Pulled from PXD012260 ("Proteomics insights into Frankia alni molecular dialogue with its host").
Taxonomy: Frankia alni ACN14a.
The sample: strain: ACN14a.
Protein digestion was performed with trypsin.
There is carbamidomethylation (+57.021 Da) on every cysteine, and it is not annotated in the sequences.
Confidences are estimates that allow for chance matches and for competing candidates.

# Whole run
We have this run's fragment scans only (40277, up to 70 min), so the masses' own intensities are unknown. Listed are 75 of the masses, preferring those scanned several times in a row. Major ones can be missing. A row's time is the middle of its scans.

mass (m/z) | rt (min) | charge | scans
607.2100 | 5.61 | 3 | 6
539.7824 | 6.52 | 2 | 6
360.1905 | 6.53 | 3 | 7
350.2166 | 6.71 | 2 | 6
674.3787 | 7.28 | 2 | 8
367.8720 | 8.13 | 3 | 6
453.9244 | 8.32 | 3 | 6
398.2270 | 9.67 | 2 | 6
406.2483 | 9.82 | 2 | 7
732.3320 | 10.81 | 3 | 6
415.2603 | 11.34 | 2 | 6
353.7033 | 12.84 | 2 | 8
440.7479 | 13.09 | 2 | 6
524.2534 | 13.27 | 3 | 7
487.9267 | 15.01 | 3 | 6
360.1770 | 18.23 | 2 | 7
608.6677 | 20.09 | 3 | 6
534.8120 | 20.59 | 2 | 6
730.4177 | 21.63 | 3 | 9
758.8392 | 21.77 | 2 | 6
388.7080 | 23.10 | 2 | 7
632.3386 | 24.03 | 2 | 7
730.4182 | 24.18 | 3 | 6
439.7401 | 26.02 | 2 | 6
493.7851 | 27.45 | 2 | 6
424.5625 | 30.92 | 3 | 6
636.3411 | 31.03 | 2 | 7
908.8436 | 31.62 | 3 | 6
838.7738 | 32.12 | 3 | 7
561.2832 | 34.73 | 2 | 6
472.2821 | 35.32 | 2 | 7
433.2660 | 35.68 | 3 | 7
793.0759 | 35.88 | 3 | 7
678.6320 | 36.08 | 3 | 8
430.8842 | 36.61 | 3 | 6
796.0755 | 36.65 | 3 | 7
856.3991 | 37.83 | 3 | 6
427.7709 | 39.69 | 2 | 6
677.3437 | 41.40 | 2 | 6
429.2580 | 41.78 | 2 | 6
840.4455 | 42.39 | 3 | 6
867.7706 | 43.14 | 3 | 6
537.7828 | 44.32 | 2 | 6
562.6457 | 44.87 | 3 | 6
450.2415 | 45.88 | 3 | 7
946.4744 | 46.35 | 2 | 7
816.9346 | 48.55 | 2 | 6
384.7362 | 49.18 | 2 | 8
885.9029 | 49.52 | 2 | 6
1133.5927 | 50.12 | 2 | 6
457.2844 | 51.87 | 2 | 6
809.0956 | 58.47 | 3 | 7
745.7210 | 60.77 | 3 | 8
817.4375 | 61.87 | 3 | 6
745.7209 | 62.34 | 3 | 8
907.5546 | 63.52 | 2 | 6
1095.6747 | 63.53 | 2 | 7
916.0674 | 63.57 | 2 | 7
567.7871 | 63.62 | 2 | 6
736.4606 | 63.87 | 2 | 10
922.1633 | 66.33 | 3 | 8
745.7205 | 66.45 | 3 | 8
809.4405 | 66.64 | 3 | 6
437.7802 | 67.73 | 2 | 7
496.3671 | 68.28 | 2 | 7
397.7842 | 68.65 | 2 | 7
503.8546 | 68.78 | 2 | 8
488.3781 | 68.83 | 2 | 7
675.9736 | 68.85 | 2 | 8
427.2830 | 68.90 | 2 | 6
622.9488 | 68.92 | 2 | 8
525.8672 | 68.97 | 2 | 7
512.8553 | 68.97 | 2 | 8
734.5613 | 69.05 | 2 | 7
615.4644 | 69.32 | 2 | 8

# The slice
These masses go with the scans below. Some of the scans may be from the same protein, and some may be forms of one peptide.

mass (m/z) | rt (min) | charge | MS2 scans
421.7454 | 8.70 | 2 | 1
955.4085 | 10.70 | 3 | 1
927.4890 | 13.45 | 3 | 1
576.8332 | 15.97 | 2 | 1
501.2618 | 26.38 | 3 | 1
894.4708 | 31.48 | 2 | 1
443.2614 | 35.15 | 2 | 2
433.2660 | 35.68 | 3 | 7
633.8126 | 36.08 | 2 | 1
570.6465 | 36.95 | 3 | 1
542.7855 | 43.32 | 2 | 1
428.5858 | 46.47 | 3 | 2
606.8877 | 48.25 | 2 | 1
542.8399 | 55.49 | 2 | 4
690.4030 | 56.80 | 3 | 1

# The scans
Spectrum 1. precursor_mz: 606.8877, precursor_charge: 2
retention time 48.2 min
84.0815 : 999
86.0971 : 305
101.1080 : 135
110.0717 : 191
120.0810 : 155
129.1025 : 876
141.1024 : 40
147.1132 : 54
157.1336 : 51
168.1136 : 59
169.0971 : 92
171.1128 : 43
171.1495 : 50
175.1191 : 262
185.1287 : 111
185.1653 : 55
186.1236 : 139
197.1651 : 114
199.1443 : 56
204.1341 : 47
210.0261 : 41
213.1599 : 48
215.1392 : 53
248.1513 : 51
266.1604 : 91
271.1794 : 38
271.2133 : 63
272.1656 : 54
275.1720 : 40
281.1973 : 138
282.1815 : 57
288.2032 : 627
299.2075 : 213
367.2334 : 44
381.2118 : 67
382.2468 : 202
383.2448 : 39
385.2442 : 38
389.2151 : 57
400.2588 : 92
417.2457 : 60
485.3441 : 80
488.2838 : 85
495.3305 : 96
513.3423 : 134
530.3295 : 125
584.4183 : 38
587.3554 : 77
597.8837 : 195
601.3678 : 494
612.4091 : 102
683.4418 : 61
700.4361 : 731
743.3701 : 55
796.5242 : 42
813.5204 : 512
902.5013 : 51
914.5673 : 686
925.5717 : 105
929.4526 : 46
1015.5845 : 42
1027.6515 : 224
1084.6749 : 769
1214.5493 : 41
Match: KGLTLVALELR
Est. probability: 0.99
Assignments: {"84.0815": "imm K-NH3", "86.0971": "imm L/I", "101.1080": "a1", "157.1336": "int AL-CO", "168.1136": "b2-H2O", "169.0971": "b2-NH3", "171.1128": "int GL", "175.1191": "y1", "185.1287": "int AL", "185.1653": "int LV-CO", "186.1236": "b2", "213.1599": "int LV", "215.1392": "int LT", "271.1794": "y2-NH3", "271.2133": "a3", "281.1973": "b3-H2O", "282.1815": "b3-NH3", "288.2032": "y2", "299.2075": "b3", "382.2468": "b4-H2O", "385.2442": "int GLTL", "400.2588": "b4", "417.2457": "y3", "485.3441": "a5", "495.3305": "b5-H2O", "513.3423": "b5", "530.3295": "y4", "597.8837": "p-H2O²⁺", "601.3678": "y5", "612.4091": "b6", "683.4418": "b7", "700.4361": "y6", "796.5242": "b8", "813.5204": "y7", "914.5673": "y8", "925.5717": "b9", "1027.6515": "y9", "1084.6749": "y10"}

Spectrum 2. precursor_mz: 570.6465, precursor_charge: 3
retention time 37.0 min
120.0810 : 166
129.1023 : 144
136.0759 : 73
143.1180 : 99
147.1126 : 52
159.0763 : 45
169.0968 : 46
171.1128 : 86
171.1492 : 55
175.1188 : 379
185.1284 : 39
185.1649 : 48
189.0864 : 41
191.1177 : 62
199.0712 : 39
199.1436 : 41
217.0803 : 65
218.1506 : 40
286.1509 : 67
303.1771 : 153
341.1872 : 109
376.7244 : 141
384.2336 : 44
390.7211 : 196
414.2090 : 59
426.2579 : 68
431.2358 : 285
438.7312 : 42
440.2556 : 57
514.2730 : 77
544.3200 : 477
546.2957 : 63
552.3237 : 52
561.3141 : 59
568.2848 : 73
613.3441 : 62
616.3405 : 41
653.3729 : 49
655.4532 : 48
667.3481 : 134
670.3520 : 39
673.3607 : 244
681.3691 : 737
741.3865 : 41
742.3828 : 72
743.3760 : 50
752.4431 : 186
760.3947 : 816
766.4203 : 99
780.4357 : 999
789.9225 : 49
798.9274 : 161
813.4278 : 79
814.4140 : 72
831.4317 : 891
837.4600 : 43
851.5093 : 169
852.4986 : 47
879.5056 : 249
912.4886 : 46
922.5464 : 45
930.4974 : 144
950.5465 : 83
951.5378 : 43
Match: IGGRPAEVVASELQQR
Est. probability: 0.99
Assignments: {"143.1180": "a2", "159.0763": "int AS", "169.0968": "int PA", "171.1128": "b2", "171.1492": "int VV-CO", "175.1188": "y1", "189.0864": "int SE-CO", "199.0712": "int SE-H2O", "199.1436": "int VV", "217.0803": "int SE", "286.1509": "y2-NH3", "303.1771": "y2", "341.1872": "b7²⁺", "384.2336": "b4", "390.7211": "b8²⁺", "414.2090": "y3-NH3", "431.2358": "y3", "440.2556": "b9²⁺", "544.3200": "y4", "552.3237": "b6", "653.3729": "a7", "673.3607": "y5", "681.3691": "b7", "742.3828": "y6-H2O", "752.4431": "a8", "760.3947": "y6", "780.4357": "b8", "789.9225": "y15-H2O²⁺", "798.9274": "y15²⁺", "813.4278": "y7-H2O", "831.4317": "y7", "851.5093": "a9", "879.5056": "b9", "912.4886": "y8-H2O", "922.5464": "a10", "930.4974": "y8", "950.5465": "b10"}

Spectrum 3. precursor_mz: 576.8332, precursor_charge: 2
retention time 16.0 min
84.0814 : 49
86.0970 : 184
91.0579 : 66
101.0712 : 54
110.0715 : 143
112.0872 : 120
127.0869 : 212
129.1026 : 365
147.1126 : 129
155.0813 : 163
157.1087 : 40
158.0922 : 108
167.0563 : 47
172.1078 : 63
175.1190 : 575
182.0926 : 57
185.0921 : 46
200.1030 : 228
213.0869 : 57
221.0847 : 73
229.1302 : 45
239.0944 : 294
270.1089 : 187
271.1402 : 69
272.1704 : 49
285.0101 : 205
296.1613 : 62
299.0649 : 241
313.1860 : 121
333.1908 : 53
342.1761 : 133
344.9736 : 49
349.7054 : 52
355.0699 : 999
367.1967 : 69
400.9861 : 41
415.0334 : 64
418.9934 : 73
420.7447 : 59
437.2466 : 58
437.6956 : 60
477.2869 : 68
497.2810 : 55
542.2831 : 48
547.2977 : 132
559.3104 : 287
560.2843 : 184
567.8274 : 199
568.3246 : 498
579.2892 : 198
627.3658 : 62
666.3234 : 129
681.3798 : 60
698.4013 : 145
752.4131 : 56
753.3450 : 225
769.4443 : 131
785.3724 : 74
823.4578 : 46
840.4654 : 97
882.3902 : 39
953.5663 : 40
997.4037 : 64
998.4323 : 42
Match: QALAAAAAGRPR
Est. probability: 0.99
Assignments: {"86.0970": "imm L/I", "101.0712": "a1", "112.0872": "imm R-NH3", "157.1087": "y1-H2O", "158.0922": "y1-NH3", "172.1078": "a2", "175.1190": "y1", "182.0926": "b2-H2O", "200.1030": "b2", "271.1402": "int AAAG", "272.1704": "y2", "296.1613": "b3-NH3", "313.1860": "b3", "349.7054": "y7²⁺", "367.1967": "b4-NH3", "420.7447": "y9²⁺", "437.2466": "b5-H2O", "477.2869": "y10²⁺", "567.8274": "p-H2O²⁺", "568.3246": "p-NH3²⁺", "627.3658": "y6", "681.3798": "y7-NH3", "698.4013": "y7", "752.4131": "y8-NH3", "769.4443": "y8", "823.4578": "y9-NH3", "840.4654": "y9", "953.5663": "y10"}
Further peaks fit a co-eluting peptide: GPDESSPYGSR, charge 2, m/z 576.25; its peaks: b2 155.0813, b3 270.1089, y5 579.2892, y6 666.3234, y8 882.3902

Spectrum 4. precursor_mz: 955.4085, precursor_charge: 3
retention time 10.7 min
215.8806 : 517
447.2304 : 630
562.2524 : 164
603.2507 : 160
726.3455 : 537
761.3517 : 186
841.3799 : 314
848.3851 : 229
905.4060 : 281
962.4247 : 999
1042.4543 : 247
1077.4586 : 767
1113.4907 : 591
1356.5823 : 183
Match: RPDASAQDGGSAQDGGSTQDGGSAQDGGSAR isolated at M+1
Est. probability: 0.90
Assignments: {"447.2304": "y5", "562.2524": "y6", "726.3455": "b7", "761.3517": "y8", "841.3799": "b8", "848.3851": "y9", "905.4060": "y10", "962.4247": "y11", "1042.4543": "b11", "1077.4586": "y12", "1113.4907": "b12", "1356.5823": "b14"}

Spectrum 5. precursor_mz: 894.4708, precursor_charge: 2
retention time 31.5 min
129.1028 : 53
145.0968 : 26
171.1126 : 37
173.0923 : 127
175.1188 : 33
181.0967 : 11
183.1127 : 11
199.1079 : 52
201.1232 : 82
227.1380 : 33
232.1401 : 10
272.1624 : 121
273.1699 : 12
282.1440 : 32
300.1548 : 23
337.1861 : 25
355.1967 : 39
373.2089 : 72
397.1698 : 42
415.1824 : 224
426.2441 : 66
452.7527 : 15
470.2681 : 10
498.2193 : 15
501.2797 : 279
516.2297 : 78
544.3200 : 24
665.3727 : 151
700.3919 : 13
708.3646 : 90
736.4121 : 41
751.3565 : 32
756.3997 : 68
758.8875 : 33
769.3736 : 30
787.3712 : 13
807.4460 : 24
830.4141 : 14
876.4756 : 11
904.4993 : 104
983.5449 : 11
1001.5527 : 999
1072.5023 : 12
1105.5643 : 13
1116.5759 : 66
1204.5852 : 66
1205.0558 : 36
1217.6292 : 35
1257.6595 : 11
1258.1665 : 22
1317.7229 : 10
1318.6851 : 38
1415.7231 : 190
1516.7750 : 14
Match: TAVTPTTDPPAAPAAPGPR
Est. probability: 0.99
Assignments: {"145.0968": "a2", "171.1126": "int AV", "173.0923": "b2", "175.1188": "y1", "181.0967": "int TP-H2O", "183.1127": "int VT-H2O", "199.1079": "int TP", "201.1232": "int VT", "272.1624": "b3", "282.1440": "int TPT-H2O", "300.1548": "int TPT", "337.1861": "int PPAA", "355.1967": "b4-H2O", "373.2089": "b4", "415.1824": "int PTTD", "426.2441": "y4", "452.7527": "y10²⁺", "470.2681": "b5", "501.2797": "y11²⁺", "665.3727": "y7", "708.3646": "y15²⁺", "736.4121": "y8", "758.8875": "y16²⁺", "769.3736": "b8-H2O", "787.3712": "b8", "807.4460": "y9", "904.4993": "y10", "1001.5527": "y11", "1105.5643": "b12-H2O", "1116.5759": "y12", "1217.6292": "y13", "1318.6851": "y14", "1415.7231": "y15", "1516.7750": "b17"}

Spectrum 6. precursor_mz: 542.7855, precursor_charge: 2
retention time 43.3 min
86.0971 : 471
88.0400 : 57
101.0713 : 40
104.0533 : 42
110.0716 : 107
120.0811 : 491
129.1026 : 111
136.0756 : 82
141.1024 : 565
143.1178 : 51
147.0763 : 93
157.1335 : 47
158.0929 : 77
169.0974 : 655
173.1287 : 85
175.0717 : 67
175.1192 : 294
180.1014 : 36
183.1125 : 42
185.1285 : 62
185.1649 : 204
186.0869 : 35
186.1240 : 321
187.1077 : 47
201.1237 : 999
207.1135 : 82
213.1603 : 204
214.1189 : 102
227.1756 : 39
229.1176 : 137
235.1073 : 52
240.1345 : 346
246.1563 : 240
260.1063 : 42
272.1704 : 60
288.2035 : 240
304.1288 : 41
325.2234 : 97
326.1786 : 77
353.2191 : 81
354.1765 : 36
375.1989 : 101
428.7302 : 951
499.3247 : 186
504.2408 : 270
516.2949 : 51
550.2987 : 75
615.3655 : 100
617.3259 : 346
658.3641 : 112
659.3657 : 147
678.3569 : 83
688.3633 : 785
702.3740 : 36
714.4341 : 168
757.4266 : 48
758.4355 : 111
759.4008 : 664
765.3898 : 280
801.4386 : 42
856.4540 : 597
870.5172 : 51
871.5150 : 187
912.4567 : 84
Match: DLPAALEEAR
Est. probability: 0.99
Assignments: {"86.0971": "imm L/I", "88.0400": "a1", "141.1024": "int PA-CO", "157.1335": "int AL-CO", "158.0929": "y1-NH3", "169.0974": "int PA", "175.1192": "y1", "185.1285": "int AL", "201.1237": "a2", "229.1176": "b2", "240.1345": "int PAA", "246.1563": "y2", "353.2191": "int LPAA", "375.1989": "y3", "428.7302": "y8²⁺", "504.2408": "y4", "617.3259": "y5", "688.3633": "y6", "759.4008": "y7", "856.4540": "y8"}

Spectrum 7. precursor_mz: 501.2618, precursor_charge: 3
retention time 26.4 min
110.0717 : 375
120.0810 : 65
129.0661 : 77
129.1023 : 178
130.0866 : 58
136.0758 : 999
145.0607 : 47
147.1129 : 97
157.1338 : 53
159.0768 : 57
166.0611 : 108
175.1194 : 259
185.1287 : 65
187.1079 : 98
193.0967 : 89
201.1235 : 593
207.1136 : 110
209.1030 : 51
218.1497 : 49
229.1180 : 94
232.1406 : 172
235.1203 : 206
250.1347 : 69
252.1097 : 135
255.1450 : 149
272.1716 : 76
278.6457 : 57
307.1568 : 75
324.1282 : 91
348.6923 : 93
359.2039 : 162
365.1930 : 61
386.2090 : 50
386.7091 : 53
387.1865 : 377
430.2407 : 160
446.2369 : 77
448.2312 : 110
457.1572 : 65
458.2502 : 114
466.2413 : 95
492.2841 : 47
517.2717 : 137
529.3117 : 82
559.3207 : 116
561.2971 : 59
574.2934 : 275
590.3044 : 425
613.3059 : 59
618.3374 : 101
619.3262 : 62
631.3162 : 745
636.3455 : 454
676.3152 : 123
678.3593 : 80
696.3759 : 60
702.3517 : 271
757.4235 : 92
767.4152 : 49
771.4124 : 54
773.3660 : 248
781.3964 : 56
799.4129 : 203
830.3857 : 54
Match: HNLTIGYAGGSASPR isolated at M+1
Est. probability: 0.90
Assignments: {"110.0717": "imm H", "129.0661": "int AG", "136.0758": "imm Y", "145.0607": "int GS", "159.0768": "int SA", "175.1194": "y1", "207.1136": "y4-NH3²⁺", "250.1347": "y5-H2O²⁺", "252.1097": "b2", "255.1450": "y2-NH3", "272.1716": "y2", "278.6457": "y6-H2O²⁺", "307.1568": "y7-H2O²⁺", "359.2039": "y3", "365.1930": "b3", "430.2407": "y4", "448.2312": "b4-H2O", "466.2413": "b4", "517.2717": "y5", "574.2934": "y6", "613.3059": "y7-H2O", "618.3374": "b6-H2O", "631.3162": "y7", "636.3455": "b6", "702.3517": "y8", "771.4124": "a7", "781.3964": "b7-H2O", "799.4129": "b7"}

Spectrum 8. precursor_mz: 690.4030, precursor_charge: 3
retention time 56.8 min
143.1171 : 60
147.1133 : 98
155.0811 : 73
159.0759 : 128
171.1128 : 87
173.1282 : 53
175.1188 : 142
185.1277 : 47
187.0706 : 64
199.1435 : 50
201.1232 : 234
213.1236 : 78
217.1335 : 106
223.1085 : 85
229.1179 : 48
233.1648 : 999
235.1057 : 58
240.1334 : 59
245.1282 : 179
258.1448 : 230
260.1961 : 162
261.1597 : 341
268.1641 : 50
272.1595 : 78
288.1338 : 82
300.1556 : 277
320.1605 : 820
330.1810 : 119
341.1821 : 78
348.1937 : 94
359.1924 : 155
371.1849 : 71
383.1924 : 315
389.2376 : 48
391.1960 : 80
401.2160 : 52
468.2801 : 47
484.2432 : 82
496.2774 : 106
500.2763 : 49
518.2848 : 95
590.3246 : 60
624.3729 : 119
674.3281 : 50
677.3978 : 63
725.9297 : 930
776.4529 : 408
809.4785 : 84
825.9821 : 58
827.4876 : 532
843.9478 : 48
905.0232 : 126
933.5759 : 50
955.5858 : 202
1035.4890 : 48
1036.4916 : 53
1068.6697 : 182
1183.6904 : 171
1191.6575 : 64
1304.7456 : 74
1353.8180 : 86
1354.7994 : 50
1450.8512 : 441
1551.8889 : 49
Match: LFSAVTPGLDIKPLVEELK
Est. probability: 0.99
Assignments: {"143.1171": "int AV-CO", "147.1133": "y1", "155.0811": "int PG", "159.0759": "int SA", "171.1128": "int AV", "173.1282": "int VT-CO", "201.1232": "int VT", "229.1179": "int LD", "233.1648": "a2", "235.1057": "int FS", "240.1334": "int SAV-H2O", "258.1448": "int SAV", "260.1961": "y2", "261.1597": "b2", "268.1641": "int PGL", "272.1595": "int AVT", "330.1810": "b3-H2O", "348.1937": "b3", "359.1924": "int SAVT", "383.1924": "int PGLD", "389.2376": "y3", "401.2160": "b4-H2O", "496.2774": "int PGLDI", "500.2763": "y4-H2O", "518.2848": "y4", "624.3729": "int PGLDIK", "677.3978": "y12²⁺", "725.9297": "y13²⁺", "776.4529": "b15²⁺", "809.4785": "y7-H2O", "825.9821": "y15²⁺", "827.4876": "y7", "905.0232": "y17²⁺", "955.5858": "y8", "1068.6697": "y9", "1183.6904": "y10", "1353.8180": "y12", "1450.8512": "y13", "1551.8889": "b15"}

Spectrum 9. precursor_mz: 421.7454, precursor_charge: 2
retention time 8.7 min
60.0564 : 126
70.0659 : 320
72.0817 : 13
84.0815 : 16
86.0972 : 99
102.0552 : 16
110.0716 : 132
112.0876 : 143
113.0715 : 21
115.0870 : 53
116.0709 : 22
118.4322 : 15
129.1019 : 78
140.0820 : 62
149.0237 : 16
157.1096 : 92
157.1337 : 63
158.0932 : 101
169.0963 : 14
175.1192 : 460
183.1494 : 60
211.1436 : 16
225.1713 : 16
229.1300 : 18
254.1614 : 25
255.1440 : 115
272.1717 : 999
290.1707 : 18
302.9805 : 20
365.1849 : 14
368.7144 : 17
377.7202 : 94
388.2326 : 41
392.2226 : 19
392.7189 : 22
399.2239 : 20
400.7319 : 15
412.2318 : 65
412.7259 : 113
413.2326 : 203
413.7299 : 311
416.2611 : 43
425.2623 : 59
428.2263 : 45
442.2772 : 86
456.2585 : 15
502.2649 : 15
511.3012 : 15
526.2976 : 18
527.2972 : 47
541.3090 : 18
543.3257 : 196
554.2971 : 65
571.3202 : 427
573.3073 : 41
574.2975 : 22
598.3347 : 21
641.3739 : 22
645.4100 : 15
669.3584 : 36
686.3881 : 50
Match: RLATEPR
Est. probability: 0.99
Assignments: {"70.0659": "imm P", "86.0972": "imm L/I", "102.0552": "imm E", "112.0876": "imm R-NH3", "157.1096": "y1-H2O", "158.0932": "y1-NH3", "175.1192": "y1", "254.1614": "y2-H2O", "255.1440": "y2-NH3", "272.1717": "y2", "413.2326": "p-NH3²⁺", "442.2772": "b4", "502.2649": "y4", "543.3257": "a5", "554.2971": "b5-NH3", "571.3202": "b5", "669.3584": "y6-NH3", "686.3881": "y6"}

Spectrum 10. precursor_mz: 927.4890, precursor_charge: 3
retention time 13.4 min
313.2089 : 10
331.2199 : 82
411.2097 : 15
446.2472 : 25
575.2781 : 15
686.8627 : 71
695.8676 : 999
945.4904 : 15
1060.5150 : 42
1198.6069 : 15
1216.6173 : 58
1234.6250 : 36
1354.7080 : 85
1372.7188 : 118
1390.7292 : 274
Match: no confident match

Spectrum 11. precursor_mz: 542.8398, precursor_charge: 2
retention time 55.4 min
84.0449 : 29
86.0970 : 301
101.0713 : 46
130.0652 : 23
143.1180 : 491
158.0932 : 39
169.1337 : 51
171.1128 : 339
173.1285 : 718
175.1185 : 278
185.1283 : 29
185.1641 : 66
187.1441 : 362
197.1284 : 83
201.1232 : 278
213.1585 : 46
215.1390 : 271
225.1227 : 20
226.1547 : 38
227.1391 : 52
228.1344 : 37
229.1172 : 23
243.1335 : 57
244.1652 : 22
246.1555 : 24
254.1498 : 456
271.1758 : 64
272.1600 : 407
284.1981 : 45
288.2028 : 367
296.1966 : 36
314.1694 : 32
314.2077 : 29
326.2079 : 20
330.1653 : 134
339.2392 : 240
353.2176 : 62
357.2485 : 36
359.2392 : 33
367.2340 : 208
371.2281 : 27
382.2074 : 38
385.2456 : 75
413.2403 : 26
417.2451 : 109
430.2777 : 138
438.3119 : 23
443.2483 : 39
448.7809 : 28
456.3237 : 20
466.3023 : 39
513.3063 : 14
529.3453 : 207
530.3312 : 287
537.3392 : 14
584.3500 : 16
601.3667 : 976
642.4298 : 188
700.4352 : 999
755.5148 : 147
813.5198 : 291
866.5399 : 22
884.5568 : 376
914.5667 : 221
Compared with scan 1, this peptide measures about 128.10 Da lighter. Recurring here: scan 1's y1, y2, y3, y4, y5, y6, y7 and y8. Moved by the same mass: scan 1's b3 to 171.1128 (b2 here), b4 to 272.1600 (b3 here), b5 to 385.2456 (b4 here).
Match: GLTLVALELR
Est. probability: 0.99
Assignments: {"84.0449": "imm E-H2O", "86.0970": "imm L/I", "143.1180": "a2", "158.0932": "y1-NH3", "171.1128": "b2", "175.1185": "y1", "185.1283": "int AL", "185.1641": "int LV-CO", "187.1441": "int LT-CO", "197.1284": "int LT-H2O", "213.1585": "int LV", "215.1390": "int LT", "225.1227": "int LE-H2O", "243.1335": "int LE", "244.1652": "a3", "254.1498": "b3-H2O", "271.1758": "y2-NH3", "272.1600": "b3", "284.1981": "int LVA", "288.2028": "y2", "296.1966": "int TLV-H2O", "314.1694": "int ALE", "314.2077": "int TLV", "357.2485": "a4", "367.2340": "b4-H2O", "385.2456": "b4", "413.2403": "int VALE", "417.2451": "y3", "448.7809": "y8-H2O²⁺", "466.3023": "b5-H2O", "513.3063": "y4-NH3", "530.3312": "y4", "537.3392": "b6-H2O", "601.3667": "y5", "700.4352": "y6", "813.5198": "y7", "914.5667": "y8"}

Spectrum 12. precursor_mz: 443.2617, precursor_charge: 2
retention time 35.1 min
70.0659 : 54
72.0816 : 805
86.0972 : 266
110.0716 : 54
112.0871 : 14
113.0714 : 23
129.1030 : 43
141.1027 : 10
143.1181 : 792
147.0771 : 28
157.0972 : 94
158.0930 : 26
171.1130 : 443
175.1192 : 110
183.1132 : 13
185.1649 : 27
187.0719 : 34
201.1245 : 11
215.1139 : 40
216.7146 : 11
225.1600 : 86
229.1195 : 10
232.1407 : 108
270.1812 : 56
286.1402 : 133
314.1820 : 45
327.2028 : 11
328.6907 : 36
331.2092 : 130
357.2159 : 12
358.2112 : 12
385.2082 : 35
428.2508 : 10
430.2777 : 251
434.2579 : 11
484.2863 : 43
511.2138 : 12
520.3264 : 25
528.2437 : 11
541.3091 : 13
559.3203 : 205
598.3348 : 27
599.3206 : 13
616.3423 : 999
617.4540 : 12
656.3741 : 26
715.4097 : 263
Match: GLVGEVVGR
Est. probability: 0.99
Assignments: {"72.0816": "imm V", "86.0972": "imm L/I", "112.0871": "imm R-NH3", "129.1030": "int VG-CO", "143.1181": "a2", "157.0972": "int VG", "158.0930": "y1-NH3", "171.1130": "b2", "175.1192": "y1", "187.0719": "int GE", "201.1245": "int EV-CO", "215.1139": "y2-NH3", "229.1195": "int EV", "232.1407": "y2", "270.1812": "b3", "286.1402": "int VGE", "314.1820": "y3-NH3", "327.2028": "b4", "331.2092": "y3", "358.2112": "y7²⁺", "385.2082": "int VGEV", "430.2777": "y4", "434.2579": "p-H2O²⁺", "541.3091": "y5-H2O", "559.3203": "y5", "598.3348": "y6-H2O", "599.3206": "y6-NH3", "616.3423": "y6", "715.4097": "y7"}

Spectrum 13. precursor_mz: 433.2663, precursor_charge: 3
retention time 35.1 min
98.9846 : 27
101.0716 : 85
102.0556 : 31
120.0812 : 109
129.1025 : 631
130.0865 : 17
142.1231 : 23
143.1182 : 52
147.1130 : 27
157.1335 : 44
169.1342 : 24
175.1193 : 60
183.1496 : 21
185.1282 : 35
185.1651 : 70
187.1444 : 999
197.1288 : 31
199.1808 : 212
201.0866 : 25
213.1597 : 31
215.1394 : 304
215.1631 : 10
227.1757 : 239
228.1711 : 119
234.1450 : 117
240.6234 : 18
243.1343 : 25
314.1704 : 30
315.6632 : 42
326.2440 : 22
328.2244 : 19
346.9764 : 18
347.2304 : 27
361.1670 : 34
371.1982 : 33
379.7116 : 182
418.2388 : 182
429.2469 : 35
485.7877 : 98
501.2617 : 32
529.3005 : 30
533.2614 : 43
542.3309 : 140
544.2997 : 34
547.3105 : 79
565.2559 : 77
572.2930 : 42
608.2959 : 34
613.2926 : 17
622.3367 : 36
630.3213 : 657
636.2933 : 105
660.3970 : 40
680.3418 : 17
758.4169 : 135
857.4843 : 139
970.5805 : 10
Match: TLILVKPDGVSR
Est. probability: 0.99
Assignments: {"175.1193": "y1", "185.1651": "int LV-CO", "187.1444": "a2", "197.1288": "b2-H2O", "199.1808": "int LI-CO", "213.1597": "int LV", "215.1394": "b2", "227.1757": "int LI", "228.1711": "int VK", "315.6632": "y6²⁺", "326.2440": "int ILV", "328.2244": "b3", "371.1982": "y7-NH3²⁺", "379.7116": "y7²⁺", "418.2388": "y4", "429.2469": "y8²⁺", "485.7877": "y9²⁺", "542.3309": "y10²⁺", "613.2926": "y6-NH3", "630.3213": "y6", "758.4169": "y7", "857.4843": "y8"}

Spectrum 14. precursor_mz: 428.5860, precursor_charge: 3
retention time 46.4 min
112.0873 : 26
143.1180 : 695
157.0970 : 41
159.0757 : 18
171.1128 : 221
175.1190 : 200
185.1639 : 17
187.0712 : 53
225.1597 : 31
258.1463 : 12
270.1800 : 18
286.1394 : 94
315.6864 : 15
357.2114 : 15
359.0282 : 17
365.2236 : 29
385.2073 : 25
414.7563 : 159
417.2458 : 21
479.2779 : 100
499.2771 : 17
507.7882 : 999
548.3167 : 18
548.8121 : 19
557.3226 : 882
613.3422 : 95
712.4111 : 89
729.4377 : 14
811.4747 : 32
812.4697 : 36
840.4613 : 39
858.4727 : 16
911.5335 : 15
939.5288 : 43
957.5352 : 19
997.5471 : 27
Compared with scan 12, this peptide measures about 398.23 Da heavier. Recurring here: that scan's b2, b3 and y1. Moved by the same mass, divided by the ion's charge: that scan's y3 to 729.4377 (y6 here), y7²⁺ to 557.3226 (y10²⁺ here).
Match: GLVGEVVGRLER
Est. probability: 0.99
Assignments: {"112.0873": "imm R-NH3", "143.1180": "a2", "157.0970": "int VG", "159.0757": "int GE-CO", "171.1128": "b2", "175.1190": "y1", "187.0712": "int GE", "270.1800": "b3", "286.1394": "int VGE", "315.6864": "y5²⁺", "365.2236": "y6²⁺", "385.2073": "int VGEV", "414.7563": "y7²⁺", "417.2458": "y3", "479.2779": "y8²⁺", "499.2771": "y9-NH3²⁺", "507.7882": "y9²⁺", "548.3167": "y10-H2O²⁺", "548.8121": "y10-NH3²⁺", "557.3226": "y10²⁺", "613.3422": "y5-NH3", "712.4111": "y6-NH3", "729.4377": "y6", "811.4747": "y7-NH3", "939.5288": "y8-H2O", "997.5471": "y9-NH3"}

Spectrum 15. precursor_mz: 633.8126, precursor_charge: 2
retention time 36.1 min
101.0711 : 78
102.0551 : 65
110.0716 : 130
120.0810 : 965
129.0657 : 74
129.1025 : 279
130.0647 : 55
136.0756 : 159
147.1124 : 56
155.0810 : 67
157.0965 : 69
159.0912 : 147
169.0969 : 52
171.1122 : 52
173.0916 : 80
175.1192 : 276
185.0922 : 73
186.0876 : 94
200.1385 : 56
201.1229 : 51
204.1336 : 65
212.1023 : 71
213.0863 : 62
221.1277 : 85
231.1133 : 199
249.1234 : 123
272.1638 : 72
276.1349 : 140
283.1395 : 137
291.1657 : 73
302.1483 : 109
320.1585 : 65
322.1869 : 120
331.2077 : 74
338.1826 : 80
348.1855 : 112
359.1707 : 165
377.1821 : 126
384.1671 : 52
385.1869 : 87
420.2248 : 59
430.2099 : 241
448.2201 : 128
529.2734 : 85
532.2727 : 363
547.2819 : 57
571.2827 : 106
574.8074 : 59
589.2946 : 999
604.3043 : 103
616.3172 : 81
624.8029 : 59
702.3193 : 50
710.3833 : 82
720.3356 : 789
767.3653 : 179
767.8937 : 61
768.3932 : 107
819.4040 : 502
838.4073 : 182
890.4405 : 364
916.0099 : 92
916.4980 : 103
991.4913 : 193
Match: GAFTAVMGPSGSGK
Est. probability: 0.99
Assignments: {"101.0711": "a2", "120.0810": "imm F", "129.0657": "b2", "129.1025": "y1-H2O", "147.1124": "y1", "155.0810": "int GP", "157.0965": "int PS-CO", "171.1122": "int AV", "173.0916": "int TA", "185.0922": "int PS", "204.1336": "y2", "221.1277": "int FT-CO", "231.1133": "int FT-H2O", "249.1234": "int FT", "276.1349": "b3", "291.1657": "y3", "302.1483": "int AFT-H2O", "320.1585": "int AFT", "348.1855": "y4", "359.1707": "b4-H2O", "377.1821": "b4", "420.2248": "a5", "430.2099": "b5-H2O", "448.2201": "b5", "529.2734": "b6-H2O", "532.2727": "y6", "547.2819": "b6", "571.2827": "y7-H2O", "589.2946": "y7", "624.8029": "p-H2O²⁺", "702.3193": "y8-H2O", "720.3356": "y8", "819.4040": "y9", "890.4405": "y10", "991.4913": "y11"}

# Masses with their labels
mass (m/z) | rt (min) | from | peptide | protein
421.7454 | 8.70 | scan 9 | RLATEPR | Sirohydrochlorin cobaltochelatase (Q0RRX9)
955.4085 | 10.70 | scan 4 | RPDASAQDGGSAQDGGSTQDGGSAQDGGSAR isolated at M+1 | protein-serine/threonine phosphatase (Q0RIW8)
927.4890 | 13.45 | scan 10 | unknown | -
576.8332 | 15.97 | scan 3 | QALAAAAAGRPR | protein-serine/threonine phosphatase (Q0RIW8)
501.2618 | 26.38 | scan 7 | HNLTIGYAGGSASPR isolated at M+1 | Serine O-acetyltransferase (Q0RCE5)
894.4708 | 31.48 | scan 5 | TAVTPTTDPPAAPAAPGPR | ABC transporter, ATP-binding protein (Q0RD16)
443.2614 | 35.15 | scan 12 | GLVGEVVGR | ndk
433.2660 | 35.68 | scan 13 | TLILVKPDGVSR | ndk
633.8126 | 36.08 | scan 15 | GAFTAVMGPSGSGK | ABC transporter ATP-binding protein (Q0REU3)
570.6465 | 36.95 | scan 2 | IGGRPAEVVASELQQR | ABC transporter, ATP-binding protein (Q0RD16)
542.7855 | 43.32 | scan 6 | DLPAALEEAR | Sirohydrochlorin cobaltochelatase (Q0RRX9)
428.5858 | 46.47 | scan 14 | GLVGEVVGRLER | ndk
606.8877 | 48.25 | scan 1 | KGLTLVALELR | ndk
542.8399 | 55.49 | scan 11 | GLTLVALELR | ndk
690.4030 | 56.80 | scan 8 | LFSAVTPGLDIKPLVEELK | ABC transporter, ATP-binding protein (Q0RD16)

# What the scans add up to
- Scans 1, 11, 12, 13 and 14: 5 peptides of Nucleoside diphosphate kinase (ndk, Q0RPG8). These scans cover residues 6-40 of its 137 residues.
- Scans 2, 5 and 8: 3 peptides of ABC transporter, ATP-binding protein (FRAAL6034, Q0RD16). These scans cover residues 77-92, 218-236 and 639-657 of its 685 residues.
- Scans 3 and 4: 2 peptides of protein-serine/threonine phosphatase (FRAAL3904, Q0RIW8). These scans cover residues 172-202 and 298-309 of its 965 residues.
- Scans 6 and 9: 2 peptides of Sirohydrochlorin cobaltochelatase (FRAAL1021, Q0RRX9). These scans cover residues 26-32 and 101-110 of its 154 residues.